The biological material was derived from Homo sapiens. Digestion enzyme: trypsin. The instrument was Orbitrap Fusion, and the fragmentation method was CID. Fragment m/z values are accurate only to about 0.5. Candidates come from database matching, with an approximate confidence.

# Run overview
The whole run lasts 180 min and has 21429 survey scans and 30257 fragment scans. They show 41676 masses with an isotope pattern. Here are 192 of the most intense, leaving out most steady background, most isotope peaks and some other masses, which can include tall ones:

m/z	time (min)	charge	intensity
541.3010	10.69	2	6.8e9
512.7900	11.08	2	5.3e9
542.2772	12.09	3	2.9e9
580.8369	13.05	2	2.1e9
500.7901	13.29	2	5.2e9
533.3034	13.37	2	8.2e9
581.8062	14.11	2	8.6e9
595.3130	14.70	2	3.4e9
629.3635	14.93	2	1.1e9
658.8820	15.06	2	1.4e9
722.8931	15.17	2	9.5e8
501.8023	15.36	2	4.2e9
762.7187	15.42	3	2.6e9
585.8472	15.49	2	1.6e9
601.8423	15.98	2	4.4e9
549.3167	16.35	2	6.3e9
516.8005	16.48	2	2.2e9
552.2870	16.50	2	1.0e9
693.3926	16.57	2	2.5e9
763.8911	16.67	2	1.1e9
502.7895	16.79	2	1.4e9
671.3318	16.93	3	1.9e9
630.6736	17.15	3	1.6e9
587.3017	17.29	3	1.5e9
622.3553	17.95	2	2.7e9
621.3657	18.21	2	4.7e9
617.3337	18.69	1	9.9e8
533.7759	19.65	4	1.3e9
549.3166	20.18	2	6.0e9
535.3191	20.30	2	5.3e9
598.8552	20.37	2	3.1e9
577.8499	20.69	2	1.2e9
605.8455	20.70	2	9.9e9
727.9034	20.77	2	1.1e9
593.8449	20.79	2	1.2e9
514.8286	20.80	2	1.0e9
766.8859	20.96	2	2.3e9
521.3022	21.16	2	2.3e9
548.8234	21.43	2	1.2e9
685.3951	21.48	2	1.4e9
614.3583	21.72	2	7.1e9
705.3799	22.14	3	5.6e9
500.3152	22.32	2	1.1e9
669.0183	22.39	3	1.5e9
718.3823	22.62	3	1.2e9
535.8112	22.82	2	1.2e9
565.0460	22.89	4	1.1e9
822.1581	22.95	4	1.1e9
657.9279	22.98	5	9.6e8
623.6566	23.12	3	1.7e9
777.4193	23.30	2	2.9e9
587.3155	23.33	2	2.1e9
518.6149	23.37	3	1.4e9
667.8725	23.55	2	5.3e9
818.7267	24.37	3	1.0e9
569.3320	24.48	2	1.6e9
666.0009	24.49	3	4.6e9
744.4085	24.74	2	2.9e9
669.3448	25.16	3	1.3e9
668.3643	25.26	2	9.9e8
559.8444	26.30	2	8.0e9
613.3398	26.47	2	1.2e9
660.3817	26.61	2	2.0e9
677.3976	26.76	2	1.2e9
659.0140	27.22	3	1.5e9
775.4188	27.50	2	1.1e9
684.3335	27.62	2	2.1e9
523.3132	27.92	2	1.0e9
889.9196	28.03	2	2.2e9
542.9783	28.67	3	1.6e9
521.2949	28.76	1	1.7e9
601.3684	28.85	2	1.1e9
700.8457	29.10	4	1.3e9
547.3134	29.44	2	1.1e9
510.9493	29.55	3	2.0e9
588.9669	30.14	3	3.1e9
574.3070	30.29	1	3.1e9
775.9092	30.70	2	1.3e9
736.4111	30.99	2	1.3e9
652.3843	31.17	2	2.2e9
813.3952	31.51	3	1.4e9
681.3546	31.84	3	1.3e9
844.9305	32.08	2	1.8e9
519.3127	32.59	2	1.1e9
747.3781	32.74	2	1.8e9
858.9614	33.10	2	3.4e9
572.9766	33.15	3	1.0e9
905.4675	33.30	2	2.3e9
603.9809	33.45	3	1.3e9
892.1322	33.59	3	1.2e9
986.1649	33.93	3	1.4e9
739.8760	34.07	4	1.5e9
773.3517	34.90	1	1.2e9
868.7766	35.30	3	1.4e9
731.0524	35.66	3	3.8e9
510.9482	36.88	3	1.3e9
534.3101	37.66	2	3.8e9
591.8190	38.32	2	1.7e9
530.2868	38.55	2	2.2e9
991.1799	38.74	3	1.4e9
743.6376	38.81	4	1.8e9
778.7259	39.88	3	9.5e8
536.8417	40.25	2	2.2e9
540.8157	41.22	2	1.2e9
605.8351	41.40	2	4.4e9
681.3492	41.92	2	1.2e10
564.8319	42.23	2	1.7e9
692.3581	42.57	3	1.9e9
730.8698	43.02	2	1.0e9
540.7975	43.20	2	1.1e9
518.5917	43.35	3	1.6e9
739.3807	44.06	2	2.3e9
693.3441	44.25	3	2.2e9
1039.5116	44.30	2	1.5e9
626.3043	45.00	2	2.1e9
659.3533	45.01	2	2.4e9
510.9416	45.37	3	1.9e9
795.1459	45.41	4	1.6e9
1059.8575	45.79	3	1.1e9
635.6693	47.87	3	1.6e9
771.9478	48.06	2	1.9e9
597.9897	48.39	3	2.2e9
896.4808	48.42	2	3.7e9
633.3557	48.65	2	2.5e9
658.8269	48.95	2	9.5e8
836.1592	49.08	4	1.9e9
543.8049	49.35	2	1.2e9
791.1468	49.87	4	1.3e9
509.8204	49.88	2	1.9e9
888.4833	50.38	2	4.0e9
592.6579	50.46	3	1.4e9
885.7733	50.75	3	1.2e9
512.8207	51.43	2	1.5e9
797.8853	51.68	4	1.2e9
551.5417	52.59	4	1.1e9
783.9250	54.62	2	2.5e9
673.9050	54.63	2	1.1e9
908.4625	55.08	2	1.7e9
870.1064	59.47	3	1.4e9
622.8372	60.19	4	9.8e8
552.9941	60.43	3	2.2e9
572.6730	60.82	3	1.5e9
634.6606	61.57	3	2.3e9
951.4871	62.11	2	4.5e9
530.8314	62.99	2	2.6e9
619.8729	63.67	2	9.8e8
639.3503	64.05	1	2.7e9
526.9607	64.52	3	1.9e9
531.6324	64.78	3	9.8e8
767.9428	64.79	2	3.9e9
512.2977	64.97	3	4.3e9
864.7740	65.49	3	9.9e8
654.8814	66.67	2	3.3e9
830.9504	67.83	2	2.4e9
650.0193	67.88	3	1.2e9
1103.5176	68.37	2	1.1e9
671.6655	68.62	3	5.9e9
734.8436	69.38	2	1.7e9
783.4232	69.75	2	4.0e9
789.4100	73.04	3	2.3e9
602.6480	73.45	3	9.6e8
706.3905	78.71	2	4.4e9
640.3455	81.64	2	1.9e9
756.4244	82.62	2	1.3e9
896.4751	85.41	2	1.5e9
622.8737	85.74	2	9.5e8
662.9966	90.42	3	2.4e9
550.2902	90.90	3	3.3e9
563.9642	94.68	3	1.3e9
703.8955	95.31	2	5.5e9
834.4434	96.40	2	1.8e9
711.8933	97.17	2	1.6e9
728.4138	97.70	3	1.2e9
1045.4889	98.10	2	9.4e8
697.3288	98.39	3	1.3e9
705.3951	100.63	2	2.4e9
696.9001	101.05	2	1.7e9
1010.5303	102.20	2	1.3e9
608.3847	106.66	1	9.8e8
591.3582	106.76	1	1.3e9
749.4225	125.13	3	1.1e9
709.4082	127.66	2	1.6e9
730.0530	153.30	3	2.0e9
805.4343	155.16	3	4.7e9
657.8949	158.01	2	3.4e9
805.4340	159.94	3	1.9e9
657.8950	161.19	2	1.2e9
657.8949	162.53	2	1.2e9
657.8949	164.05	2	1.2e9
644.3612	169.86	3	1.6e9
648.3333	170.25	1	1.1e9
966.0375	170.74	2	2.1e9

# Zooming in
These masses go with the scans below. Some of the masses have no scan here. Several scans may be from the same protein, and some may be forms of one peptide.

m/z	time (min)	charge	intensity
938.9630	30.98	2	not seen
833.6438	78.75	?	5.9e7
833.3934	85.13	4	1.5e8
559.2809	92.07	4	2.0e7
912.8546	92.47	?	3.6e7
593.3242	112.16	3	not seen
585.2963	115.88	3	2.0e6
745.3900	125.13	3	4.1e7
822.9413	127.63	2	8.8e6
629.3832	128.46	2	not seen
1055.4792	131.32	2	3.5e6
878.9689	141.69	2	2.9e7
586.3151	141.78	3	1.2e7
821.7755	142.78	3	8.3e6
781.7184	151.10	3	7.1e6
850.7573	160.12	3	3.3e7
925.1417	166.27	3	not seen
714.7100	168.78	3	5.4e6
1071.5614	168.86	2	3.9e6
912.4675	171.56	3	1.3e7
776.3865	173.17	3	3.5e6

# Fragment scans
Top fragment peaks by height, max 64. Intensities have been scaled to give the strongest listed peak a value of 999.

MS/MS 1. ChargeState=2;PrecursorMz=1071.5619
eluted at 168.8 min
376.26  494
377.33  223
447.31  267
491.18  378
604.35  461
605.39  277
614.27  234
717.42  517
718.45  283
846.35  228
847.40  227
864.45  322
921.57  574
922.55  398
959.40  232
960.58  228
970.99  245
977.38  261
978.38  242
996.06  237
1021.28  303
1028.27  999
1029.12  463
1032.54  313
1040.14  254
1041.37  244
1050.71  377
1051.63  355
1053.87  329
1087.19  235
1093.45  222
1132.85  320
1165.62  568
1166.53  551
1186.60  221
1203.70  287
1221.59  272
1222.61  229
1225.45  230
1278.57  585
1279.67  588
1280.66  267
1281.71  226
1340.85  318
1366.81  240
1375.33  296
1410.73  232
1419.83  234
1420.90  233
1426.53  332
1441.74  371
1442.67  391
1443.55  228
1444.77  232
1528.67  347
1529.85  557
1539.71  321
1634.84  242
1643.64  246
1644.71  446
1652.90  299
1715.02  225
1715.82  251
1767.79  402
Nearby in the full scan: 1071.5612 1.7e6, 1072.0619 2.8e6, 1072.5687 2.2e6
What each peak is: y1 376.26 | y2 491.18 | y3 604.35 | y4 717.42 | y6 921.57 | y7 1050.71 | y8 1165.62 | y10 1441.74 | y11 1528.67 | y13 1715.02 | b7 614.27 | b10 977.38 | b12 1221.59 | y7-H2O 1032.54 | b9-H2O 846.35 | b10-H2O 959.40 | y5 or b9 864.45 | b13 or y9 1278.57 | y4 isotope 718.45 | y6 isotope 922.55 | b12 isotope 1222.61 | y10 isotope 1442.67
Best candidate: LGGSLADSYLDEGFLLDK(+229.16) - 0.99

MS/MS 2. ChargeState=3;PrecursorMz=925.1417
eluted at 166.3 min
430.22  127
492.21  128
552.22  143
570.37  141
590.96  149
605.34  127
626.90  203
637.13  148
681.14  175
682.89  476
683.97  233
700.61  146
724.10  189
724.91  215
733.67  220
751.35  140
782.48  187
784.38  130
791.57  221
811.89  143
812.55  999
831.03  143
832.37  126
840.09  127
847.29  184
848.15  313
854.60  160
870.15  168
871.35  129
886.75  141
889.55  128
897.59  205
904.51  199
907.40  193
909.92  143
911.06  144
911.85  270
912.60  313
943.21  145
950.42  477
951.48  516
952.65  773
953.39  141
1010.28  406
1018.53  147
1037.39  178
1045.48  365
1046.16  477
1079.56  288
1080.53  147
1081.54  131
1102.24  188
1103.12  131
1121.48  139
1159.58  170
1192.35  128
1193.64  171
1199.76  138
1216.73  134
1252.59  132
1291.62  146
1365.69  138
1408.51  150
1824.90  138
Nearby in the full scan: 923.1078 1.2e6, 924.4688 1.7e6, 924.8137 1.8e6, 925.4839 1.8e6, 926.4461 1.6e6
What each peak is: y4 552.22 | y5 681.14 | y6 782.48 | y8 950.42 | y9 1079.56 | y16++ 943.21 | b2 430.22 | b7 889.55 | b8 1018.53 | b10 1252.59 | b11 1365.69 | b13++ 791.57 | b14++ 848.15 | b15++ 912.60 | b12-H2O++ 724.91 | y9 isotope 1080.53
Best candidate: (+229.16)-TVSGN(+0.98)TVEYALTDLEPATEYTLR - 0.80

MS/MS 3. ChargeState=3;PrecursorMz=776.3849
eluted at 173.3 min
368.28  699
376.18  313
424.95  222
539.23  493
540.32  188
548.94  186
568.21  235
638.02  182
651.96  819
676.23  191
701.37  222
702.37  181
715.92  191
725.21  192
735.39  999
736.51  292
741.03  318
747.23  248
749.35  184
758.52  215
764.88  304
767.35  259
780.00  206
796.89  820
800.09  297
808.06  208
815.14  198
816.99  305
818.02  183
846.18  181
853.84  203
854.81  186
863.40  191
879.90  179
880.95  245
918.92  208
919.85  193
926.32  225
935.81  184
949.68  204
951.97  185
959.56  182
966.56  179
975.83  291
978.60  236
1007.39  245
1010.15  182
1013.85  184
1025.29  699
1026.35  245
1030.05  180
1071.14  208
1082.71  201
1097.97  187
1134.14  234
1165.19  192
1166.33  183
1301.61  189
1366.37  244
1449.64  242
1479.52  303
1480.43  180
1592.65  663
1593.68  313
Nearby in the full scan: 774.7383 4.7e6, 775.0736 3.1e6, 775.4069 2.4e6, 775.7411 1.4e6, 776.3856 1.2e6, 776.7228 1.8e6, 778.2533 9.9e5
What each peak is: y1 376.18 | y2 539.23 | y4 735.39 | y4++ 368.28 | y5++ 424.95 | y9++ 651.96 | y10++ 701.37 | y16++ 1013.85 | y17++ 1071.14 | b8 926.32 | b9 1025.29 | b12 1366.37 | b13 1479.52 | b14 1592.65 | b14++ 796.89 | y2 isotope 540.32 | y4 isotope 736.51 | b9 isotope 1026.35 | b13 isotope 1480.43 | b14 isotope 1593.68
Best candidate: WDGEGSMYVPEDLLPVYK(+229.16) - 0.99

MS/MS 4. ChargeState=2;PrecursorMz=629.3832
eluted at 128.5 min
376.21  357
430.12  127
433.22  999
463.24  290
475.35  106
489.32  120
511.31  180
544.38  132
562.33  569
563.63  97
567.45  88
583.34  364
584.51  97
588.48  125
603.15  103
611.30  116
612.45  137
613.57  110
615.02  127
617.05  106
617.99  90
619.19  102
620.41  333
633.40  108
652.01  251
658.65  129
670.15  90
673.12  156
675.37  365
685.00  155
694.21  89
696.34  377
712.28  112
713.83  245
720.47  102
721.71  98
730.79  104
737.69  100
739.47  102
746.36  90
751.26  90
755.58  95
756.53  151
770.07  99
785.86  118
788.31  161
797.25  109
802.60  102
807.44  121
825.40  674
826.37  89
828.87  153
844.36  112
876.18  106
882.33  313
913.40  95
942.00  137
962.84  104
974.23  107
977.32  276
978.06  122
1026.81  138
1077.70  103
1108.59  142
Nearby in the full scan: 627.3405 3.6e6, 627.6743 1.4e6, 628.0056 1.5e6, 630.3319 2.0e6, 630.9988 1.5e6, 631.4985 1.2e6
What each peak is: y1 376.21 | y2 433.22 | y3 562.33 | y4 675.37 | y5 788.31 | b6 583.34 | b7 696.34 | b8 825.40 | b9 882.33 | b8-H2O 807.44 | precursor-H2O++ 620.41 | b6 isotope 584.51 | b8 isotope 826.37
Best candidate: AVLDALLEGK(+229.16) - 0.99

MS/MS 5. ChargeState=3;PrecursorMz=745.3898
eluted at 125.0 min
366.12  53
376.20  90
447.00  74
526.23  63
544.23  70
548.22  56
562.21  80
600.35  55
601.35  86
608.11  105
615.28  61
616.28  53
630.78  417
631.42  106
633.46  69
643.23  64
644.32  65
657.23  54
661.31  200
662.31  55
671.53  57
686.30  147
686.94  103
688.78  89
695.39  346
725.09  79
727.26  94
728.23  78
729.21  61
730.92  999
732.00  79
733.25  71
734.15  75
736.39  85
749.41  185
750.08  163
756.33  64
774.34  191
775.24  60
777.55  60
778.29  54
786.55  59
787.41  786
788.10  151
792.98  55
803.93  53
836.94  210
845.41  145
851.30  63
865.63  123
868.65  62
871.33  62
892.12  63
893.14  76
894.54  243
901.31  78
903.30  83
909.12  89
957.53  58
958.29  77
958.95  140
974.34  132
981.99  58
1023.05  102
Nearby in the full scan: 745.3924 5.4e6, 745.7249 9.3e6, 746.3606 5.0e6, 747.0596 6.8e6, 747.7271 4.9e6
What each peak is: y1 376.20 | y9++ 630.78 | y10++ 695.39 | y11++ 730.92 | y12++ 787.41 | y13++ 836.94 | y14++ 894.54 | y15++ 958.95 | y16+++ 688.78 | b5 562.21 | b6 661.31 | b7 774.34 | b8 845.41 | b9 974.34 | b5-H2O 544.23 | b6-H2O 643.23 | b7-H2O 756.33 | b6 isotope 662.31 | b7 isotope 775.24
Best candidate: LGFEDVIAEPVTTHSFDK(+229.16) - 0.99

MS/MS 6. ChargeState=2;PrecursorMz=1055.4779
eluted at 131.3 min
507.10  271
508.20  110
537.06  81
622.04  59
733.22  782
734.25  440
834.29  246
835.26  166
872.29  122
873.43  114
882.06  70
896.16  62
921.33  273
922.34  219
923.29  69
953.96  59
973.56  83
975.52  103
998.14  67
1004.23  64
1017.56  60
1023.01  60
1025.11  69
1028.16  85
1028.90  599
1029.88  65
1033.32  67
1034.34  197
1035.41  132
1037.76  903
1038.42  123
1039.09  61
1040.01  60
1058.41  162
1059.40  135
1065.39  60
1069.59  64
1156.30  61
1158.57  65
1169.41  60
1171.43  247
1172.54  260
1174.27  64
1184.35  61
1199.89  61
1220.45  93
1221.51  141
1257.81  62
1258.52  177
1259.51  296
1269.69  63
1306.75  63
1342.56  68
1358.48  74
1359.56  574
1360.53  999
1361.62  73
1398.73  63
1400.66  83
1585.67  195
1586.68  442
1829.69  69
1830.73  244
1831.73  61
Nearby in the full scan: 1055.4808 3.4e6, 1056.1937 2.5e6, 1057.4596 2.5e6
What each peak is: none
Best candidate: unknown

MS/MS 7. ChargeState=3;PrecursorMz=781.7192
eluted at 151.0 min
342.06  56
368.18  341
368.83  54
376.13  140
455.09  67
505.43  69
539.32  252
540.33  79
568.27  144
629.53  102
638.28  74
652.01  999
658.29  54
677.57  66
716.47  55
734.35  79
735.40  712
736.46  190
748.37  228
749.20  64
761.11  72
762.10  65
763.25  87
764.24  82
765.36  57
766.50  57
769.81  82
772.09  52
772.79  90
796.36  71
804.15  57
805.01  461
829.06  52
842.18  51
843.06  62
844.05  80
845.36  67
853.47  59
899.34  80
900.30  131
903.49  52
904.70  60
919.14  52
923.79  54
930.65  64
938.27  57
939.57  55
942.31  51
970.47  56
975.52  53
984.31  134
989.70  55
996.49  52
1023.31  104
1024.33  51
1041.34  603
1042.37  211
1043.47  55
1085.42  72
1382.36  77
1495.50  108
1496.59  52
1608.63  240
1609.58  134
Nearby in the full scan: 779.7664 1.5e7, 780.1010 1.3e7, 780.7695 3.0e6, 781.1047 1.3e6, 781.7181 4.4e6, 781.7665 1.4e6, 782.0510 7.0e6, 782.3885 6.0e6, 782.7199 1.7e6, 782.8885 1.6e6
Compared with scan 3, this peptide measures about 16.00 Da heavier. Recurring here: scan 3's y1, y2, y4, y4++ and y9++. Shifted by that mass: scan 3's b8 to 942.31, b9 to 1041.34, b12 to 1382.36, b13 to 1495.50, b14 to 1608.63.
What each peak is: y1 376.13 | y2 539.32 | y3 638.28 | y4 735.40 | y4++ 368.18 | y9++ 652.01 | y13++ 900.30 | b8 942.31 | b9 1041.34 | b12 1382.36 | b13 1495.50 | b13++ 748.37 | b14 1608.63 | b14++ 805.01 | b15++ 853.47 | b7-H2O 761.11 | b9-H2O 1023.31 | b17-H2O++ 975.52 | y2 isotope 540.33 | y4 isotope 736.46 | b9-H2O isotope 1024.33 | b9 isotope 1042.37 | b13 isotope 1496.59 | b14 isotope 1609.58
Best candidate: WDGEGSM(+15.99)YVPEDLLPVYK(+229.16) - 0.99

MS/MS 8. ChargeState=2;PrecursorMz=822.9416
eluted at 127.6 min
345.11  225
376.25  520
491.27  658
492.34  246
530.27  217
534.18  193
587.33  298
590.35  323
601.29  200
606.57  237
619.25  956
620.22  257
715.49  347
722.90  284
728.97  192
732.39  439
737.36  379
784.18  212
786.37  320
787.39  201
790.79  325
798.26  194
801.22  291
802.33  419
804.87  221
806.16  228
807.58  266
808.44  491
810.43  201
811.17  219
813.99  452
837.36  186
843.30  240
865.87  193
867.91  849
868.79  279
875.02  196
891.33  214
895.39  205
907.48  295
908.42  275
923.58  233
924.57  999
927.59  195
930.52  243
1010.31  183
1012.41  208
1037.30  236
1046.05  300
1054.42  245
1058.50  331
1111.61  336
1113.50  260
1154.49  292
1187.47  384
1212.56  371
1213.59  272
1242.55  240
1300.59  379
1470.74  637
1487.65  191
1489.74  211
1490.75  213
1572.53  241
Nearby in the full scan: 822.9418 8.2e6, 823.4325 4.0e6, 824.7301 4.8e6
What each peak is: y4 534.18 | y7 843.30 | y8 930.52 | y9 1058.50 | y9++ 530.27 | y10 1187.47 | y11 1300.59 | b1 345.11 | b3 587.33 | b4 715.49 | b5 802.33 | b7 1012.41 | b8 1111.61 | b9 1242.55 | b11 1470.74 | precursor-H2O++ 813.99
Best candidate: (+229.16)-DIEQSPLVMLDR - 0.99

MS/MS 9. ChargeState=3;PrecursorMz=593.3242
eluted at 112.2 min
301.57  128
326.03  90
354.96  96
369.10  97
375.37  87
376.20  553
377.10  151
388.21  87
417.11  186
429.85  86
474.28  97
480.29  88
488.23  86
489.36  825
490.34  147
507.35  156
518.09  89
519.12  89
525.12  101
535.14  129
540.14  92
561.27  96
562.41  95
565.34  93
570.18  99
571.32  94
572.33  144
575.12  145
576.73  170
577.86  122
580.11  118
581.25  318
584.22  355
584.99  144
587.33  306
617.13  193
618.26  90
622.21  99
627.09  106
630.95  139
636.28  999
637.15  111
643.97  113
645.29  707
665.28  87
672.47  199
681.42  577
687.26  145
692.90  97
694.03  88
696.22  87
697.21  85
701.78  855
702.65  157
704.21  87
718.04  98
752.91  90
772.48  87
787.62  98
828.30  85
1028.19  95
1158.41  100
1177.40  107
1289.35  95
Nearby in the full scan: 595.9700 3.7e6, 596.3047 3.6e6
What each peak is: y1 376.20 | y2 489.36 | y9++ 581.25 | y10++ 630.95 | y11++ 696.22 | y12++ 752.91 | b5 518.09 | b6 617.13 | b13 1289.35 | b13++ 645.29 | b14++ 701.78 | y3-H2O 584.22 | b4-H2O 369.10 | b13-H2O++ 636.28 | b14-H2O++ 692.90 | b9++ or y7++ 474.28 | precursor-H2O+++ 587.33 | y1 isotope 377.10 | y2 isotope 490.34 | b6 isotope 618.26
Best candidate: DASLMVTNDGATILK(+229.16) - 0.99

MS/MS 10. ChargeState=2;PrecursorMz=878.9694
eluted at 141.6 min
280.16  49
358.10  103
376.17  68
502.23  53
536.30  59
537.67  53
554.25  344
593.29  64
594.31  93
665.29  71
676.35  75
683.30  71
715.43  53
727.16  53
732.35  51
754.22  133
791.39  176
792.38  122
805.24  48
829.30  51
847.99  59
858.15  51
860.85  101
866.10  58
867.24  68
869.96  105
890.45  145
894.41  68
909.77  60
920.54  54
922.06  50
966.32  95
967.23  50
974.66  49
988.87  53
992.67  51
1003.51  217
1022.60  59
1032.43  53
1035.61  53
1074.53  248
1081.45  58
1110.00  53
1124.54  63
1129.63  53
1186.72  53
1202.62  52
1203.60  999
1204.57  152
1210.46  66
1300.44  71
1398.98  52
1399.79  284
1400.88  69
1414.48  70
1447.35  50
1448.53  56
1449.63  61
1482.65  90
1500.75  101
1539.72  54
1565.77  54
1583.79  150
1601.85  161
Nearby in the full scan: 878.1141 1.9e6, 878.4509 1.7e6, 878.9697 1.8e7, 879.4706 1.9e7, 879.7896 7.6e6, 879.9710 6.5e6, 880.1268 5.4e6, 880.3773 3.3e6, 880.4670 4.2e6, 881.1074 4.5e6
What each peak is: y3 358.10 | y5 554.25 | y6 683.30 | y7 754.22 | y9 966.32 | y10 1081.45 | y11 1210.46 | b4 676.35 | b5 791.39 | b6 890.45 | b7 1003.51 | b8 1074.53 | b9 1203.60 | b11 1399.79 | b12 1500.75 | b13 1601.85 | y5-H2O 536.30 | y6-H2O 665.29 | b12-H2O 1482.65 | b13-H2O 1583.79 | precursor-H2O++ 869.96 | y9 isotope 967.23 | b9 isotope 1204.57 | b11 isotope 1400.88
Best candidate: (+229.16)-LGFEDVIAEPVTTH - 0.99

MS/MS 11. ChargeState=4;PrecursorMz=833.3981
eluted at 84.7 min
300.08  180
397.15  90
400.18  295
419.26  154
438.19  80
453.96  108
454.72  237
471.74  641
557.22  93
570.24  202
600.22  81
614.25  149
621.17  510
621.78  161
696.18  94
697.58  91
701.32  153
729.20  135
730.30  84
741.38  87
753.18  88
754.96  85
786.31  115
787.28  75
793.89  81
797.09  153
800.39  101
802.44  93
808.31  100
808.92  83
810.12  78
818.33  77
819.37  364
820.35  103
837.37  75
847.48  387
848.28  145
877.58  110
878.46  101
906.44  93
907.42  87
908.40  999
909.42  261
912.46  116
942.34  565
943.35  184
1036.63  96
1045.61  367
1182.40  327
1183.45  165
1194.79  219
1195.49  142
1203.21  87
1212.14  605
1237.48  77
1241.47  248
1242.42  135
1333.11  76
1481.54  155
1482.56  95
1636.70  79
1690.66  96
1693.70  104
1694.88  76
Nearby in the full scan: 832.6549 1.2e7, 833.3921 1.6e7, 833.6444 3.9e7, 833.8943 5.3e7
What each peak is: none
Best candidate: not identified

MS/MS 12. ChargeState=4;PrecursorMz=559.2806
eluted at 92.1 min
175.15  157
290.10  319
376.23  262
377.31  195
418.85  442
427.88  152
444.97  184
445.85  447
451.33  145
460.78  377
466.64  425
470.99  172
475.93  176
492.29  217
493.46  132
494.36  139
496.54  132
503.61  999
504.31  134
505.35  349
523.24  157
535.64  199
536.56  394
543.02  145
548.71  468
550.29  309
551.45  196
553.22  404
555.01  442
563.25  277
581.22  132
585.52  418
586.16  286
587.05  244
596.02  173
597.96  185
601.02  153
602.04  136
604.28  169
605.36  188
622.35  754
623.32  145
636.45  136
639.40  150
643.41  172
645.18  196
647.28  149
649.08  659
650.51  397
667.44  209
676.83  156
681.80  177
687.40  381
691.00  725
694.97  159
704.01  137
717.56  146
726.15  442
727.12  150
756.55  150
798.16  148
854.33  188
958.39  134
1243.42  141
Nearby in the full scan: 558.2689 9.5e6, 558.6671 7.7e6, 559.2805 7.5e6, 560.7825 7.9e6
What each peak is: y1 175.15 | y2 290.10 | y4 475.93 | y5 563.25 | y6 726.15 | y8++ 496.54 | b6++ 492.29 | b7++ 548.71 | b8 1243.42 | b8++ 622.35 | b10+++ 503.61 | b14+++ 649.08 | b15+++ 687.40 | y3 or b5-H2O++ 418.85 | b5++ or y7++ 427.88 | y11+++ or b9+++ 460.78 | b9++ or y11++ 691.00 | y7 or b5 854.33 | precursor-H2O++++ 555.01 | y6 isotope 727.12
Best candidate: (+229.16)-RPELEEIFHQYSGEDR - 0.99

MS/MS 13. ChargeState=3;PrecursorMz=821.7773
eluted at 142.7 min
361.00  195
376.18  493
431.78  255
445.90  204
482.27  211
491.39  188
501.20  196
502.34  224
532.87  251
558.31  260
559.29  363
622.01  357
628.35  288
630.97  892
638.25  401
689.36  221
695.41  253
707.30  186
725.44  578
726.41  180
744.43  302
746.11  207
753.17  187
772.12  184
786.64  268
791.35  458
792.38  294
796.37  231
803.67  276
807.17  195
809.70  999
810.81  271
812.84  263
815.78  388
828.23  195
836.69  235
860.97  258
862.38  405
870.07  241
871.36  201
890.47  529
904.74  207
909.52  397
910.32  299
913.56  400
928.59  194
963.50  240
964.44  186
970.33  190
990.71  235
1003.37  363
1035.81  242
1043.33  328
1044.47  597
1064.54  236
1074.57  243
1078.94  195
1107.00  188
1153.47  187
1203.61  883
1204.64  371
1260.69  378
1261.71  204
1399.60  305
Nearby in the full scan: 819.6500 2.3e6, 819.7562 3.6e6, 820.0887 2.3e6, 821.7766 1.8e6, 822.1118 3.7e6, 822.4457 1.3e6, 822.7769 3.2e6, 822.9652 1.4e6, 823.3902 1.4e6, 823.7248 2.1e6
Compared with scan 5, this peptide measures about 229.16 Da heavier. Shared peaks include scan 5's y1, y9++ and y10++. Moved by the same mass: that scan's b5 to 791.35, b6 to 890.47, b7 to 1003.37, b8 to 1074.57, b9 to 1203.61.
What each peak is: y1 376.18 | y2 491.39 | y3 638.25 | y4 725.44 | y5 862.38 | y5++ 431.78 | y6 963.50 | y7 1064.54 | y7++ 532.87 | y9 1260.69 | y9++ 630.97 | y10++ 695.41 | b5 791.35 | b6 890.47 | b7 1003.37 | b8 1074.57 | b9 1203.61 | b11 1399.60 | b14++ 870.07 | b15++ 913.56 | b17++ 1044.47 | y4-H2O 707.30 | b14-H2O++ 860.97 | precursor-H2O+++ 815.78 | y4 isotope 726.41 | b5 isotope 792.38 | y6 isotope 964.44 | b9 isotope 1204.64 | y9 isotope 1261.71
Best candidate: (+229.16)-LGFEDVIAEPVTTHSFDK(+229.16) - 0.99

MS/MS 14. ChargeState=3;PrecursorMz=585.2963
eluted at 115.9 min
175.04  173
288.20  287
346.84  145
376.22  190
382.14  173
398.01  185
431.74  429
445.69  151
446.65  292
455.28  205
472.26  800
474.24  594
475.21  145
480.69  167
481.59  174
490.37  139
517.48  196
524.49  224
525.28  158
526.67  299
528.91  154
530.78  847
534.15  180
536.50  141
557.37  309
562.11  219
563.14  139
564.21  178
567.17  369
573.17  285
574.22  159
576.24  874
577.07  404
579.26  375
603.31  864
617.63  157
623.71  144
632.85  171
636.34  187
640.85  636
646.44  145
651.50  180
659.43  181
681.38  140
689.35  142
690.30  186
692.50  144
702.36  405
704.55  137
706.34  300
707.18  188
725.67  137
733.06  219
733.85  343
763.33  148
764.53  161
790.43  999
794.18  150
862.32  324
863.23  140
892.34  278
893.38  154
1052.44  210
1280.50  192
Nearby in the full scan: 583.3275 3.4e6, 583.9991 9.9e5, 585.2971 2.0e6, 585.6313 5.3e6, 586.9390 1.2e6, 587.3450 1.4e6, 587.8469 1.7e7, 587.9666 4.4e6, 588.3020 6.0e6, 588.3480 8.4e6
What each peak is: y1 175.04 | y2 288.20 | y3 474.24 | y4 603.31 | y5 702.36 | y6 862.32 | y6++ 431.74 | b4 706.34 | b5 763.33 | b6 892.34 | b6++ 446.65 | b7 1052.44 | b7++ 526.67 | b8++ 576.24 | b9 1280.50 | b9++ 640.85 | b10++ 733.85 | b11++ 790.43 | b8-H2O++ 567.17 | precursor-H2O+++ 579.26 | y3 isotope 475.21 | y6 isotope 863.23 | b6 isotope 893.38
Best candidate: (+229.16)-AYLEGEC(+57.02)VEWLR - 0.99

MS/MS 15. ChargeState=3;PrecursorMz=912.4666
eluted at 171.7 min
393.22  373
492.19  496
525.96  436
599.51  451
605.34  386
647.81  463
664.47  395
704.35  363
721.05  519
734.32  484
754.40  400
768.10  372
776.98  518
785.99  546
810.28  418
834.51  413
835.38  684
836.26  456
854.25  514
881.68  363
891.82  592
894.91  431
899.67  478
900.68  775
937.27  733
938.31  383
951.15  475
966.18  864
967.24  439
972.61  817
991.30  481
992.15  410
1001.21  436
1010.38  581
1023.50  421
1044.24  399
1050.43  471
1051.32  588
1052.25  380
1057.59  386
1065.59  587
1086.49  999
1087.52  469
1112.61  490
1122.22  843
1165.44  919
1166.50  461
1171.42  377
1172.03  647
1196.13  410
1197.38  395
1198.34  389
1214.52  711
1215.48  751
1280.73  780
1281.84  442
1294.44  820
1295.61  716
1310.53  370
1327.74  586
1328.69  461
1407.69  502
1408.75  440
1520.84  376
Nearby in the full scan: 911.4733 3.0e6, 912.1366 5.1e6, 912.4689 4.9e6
What each peak is: y3 393.22 | y5 605.34 | y6 734.32 | y7 835.38 | y9 1086.49 | y10 1214.52 | y11 1327.74 | y11++ 664.47 | y12++ 721.05 | y15++ 899.67 | b6 937.27 | b7 1050.43 | b8 1165.44 | b9 1294.44 | b10 1407.69 | b10++ 704.35 | b15++ 1001.21 | b16++ 1065.59 | b18++ 1172.03 | b20++ 1280.73 | y4 or b2 492.19 | y19++ or b17++ 1122.22 | y7 isotope 836.26 | b6 isotope 938.31 | y9 isotope 1087.52 | b8 isotope 1166.50 | b9 isotope 1295.61 | y11 isotope 1328.69 | b10 isotope 1408.75
Best candidate: (+229.16)-DFTSEQIDEILQNHTEIVFAR at M+1 - 0.90

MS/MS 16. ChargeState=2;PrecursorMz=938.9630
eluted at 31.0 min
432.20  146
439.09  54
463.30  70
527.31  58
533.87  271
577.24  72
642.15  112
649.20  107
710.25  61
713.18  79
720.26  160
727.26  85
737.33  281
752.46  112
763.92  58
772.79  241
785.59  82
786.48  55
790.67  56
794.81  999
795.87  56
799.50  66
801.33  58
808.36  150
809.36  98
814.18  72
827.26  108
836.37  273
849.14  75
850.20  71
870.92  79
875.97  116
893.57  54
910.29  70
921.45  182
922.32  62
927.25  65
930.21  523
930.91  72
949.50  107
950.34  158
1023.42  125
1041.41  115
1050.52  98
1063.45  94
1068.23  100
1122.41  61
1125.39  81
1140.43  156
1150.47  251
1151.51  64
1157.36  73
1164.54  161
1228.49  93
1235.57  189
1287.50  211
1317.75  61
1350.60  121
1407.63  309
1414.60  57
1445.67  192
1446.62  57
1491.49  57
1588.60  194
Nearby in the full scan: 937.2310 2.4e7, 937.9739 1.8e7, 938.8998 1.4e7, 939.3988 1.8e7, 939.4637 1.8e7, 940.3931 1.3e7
What each peak is: y2 463.30 | y3 577.24 | y4 737.33 | y5 836.37 | y6 949.50 | y7 1050.52 | y8 1164.54 | y9 1235.57 | y10 1350.60 | y11 1407.63 | y12++ 772.79 | y13++ 808.36 | b5 527.31 | b6 642.15 | b7 713.18 | b8 827.26 | b10 1041.41 | b11 1140.43 | b13 1414.60 | y4-NH3 720.26 | y12-H2O++ 763.92 | b9-H2O 910.29 | b10-H2O 1023.42 | b11-H2O 1122.41 | precursor-H2O++ 930.21
Best candidate: FNAHGDANTIVC(+57.02)NSK(+229.16) - 0.99

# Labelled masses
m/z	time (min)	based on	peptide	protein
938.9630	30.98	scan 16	FNAHGDANTIVC(+57.02)NSK(+229.16)	LGALS1
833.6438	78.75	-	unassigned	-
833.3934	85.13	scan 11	unassigned	-
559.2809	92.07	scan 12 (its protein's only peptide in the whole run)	(+229.16)-RPELEEIFHQYSGEDR	PLCD3 (rests on one peptide)
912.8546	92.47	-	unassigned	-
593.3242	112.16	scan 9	DASLMVTNDGATILK(+229.16)	CCT2
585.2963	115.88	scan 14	(+229.16)-AYLEGEC(+57.02)VEWLR	HLA-B
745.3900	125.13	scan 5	LGFEDVIAEPVTTHSFDK(+229.16)	CAV2
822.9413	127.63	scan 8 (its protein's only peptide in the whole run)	(+229.16)-DIEQSPLVMLDR	DGKG (rests on one peptide)
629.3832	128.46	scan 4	AVLDALLEGK(+229.16)	MAP1B (or a close relative)
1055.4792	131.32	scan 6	unassigned	-
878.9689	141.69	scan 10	(+229.16)-LGFEDVIAEPVTTH	CAV2
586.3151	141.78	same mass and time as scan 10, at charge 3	(+229.16)-LGFEDVIAEPVTTH	CAV2
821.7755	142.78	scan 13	(+229.16)-LGFEDVIAEPVTTHSFDK(+229.16)	CAV2
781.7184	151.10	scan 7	WDGEGSM(+15.99)YVPEDLLPVYK(+229.16)	PDXK
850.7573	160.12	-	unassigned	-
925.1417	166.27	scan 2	(+229.16)-TVSGN(+0.98)TVEYALTDLEPATEYTLR (uncertain)	TNC, if the peptide is right
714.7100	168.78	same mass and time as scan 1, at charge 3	LGGSLADSYLDEGFLLDK(+229.16)	CCT2
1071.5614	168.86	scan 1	LGGSLADSYLDEGFLLDK(+229.16)	CCT2
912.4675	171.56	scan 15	(+229.16)-DFTSEQIDEILQNHTEIVFAR at M+1	ATP1A3
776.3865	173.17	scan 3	WDGEGSMYVPEDLLPVYK(+229.16)	PDXK

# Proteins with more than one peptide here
- Scans 1 and 9: 2 peptides of T-complex protein 1 subunit beta (CCT2, P78371). These scans cover residues 58-72 and 205-222 of its 535 residues.
- Scans 5, 10 and 13: 2 peptides of Caveolin-2 (CAV2, P51636). These scans cover residues 51-68 of its 162 residues.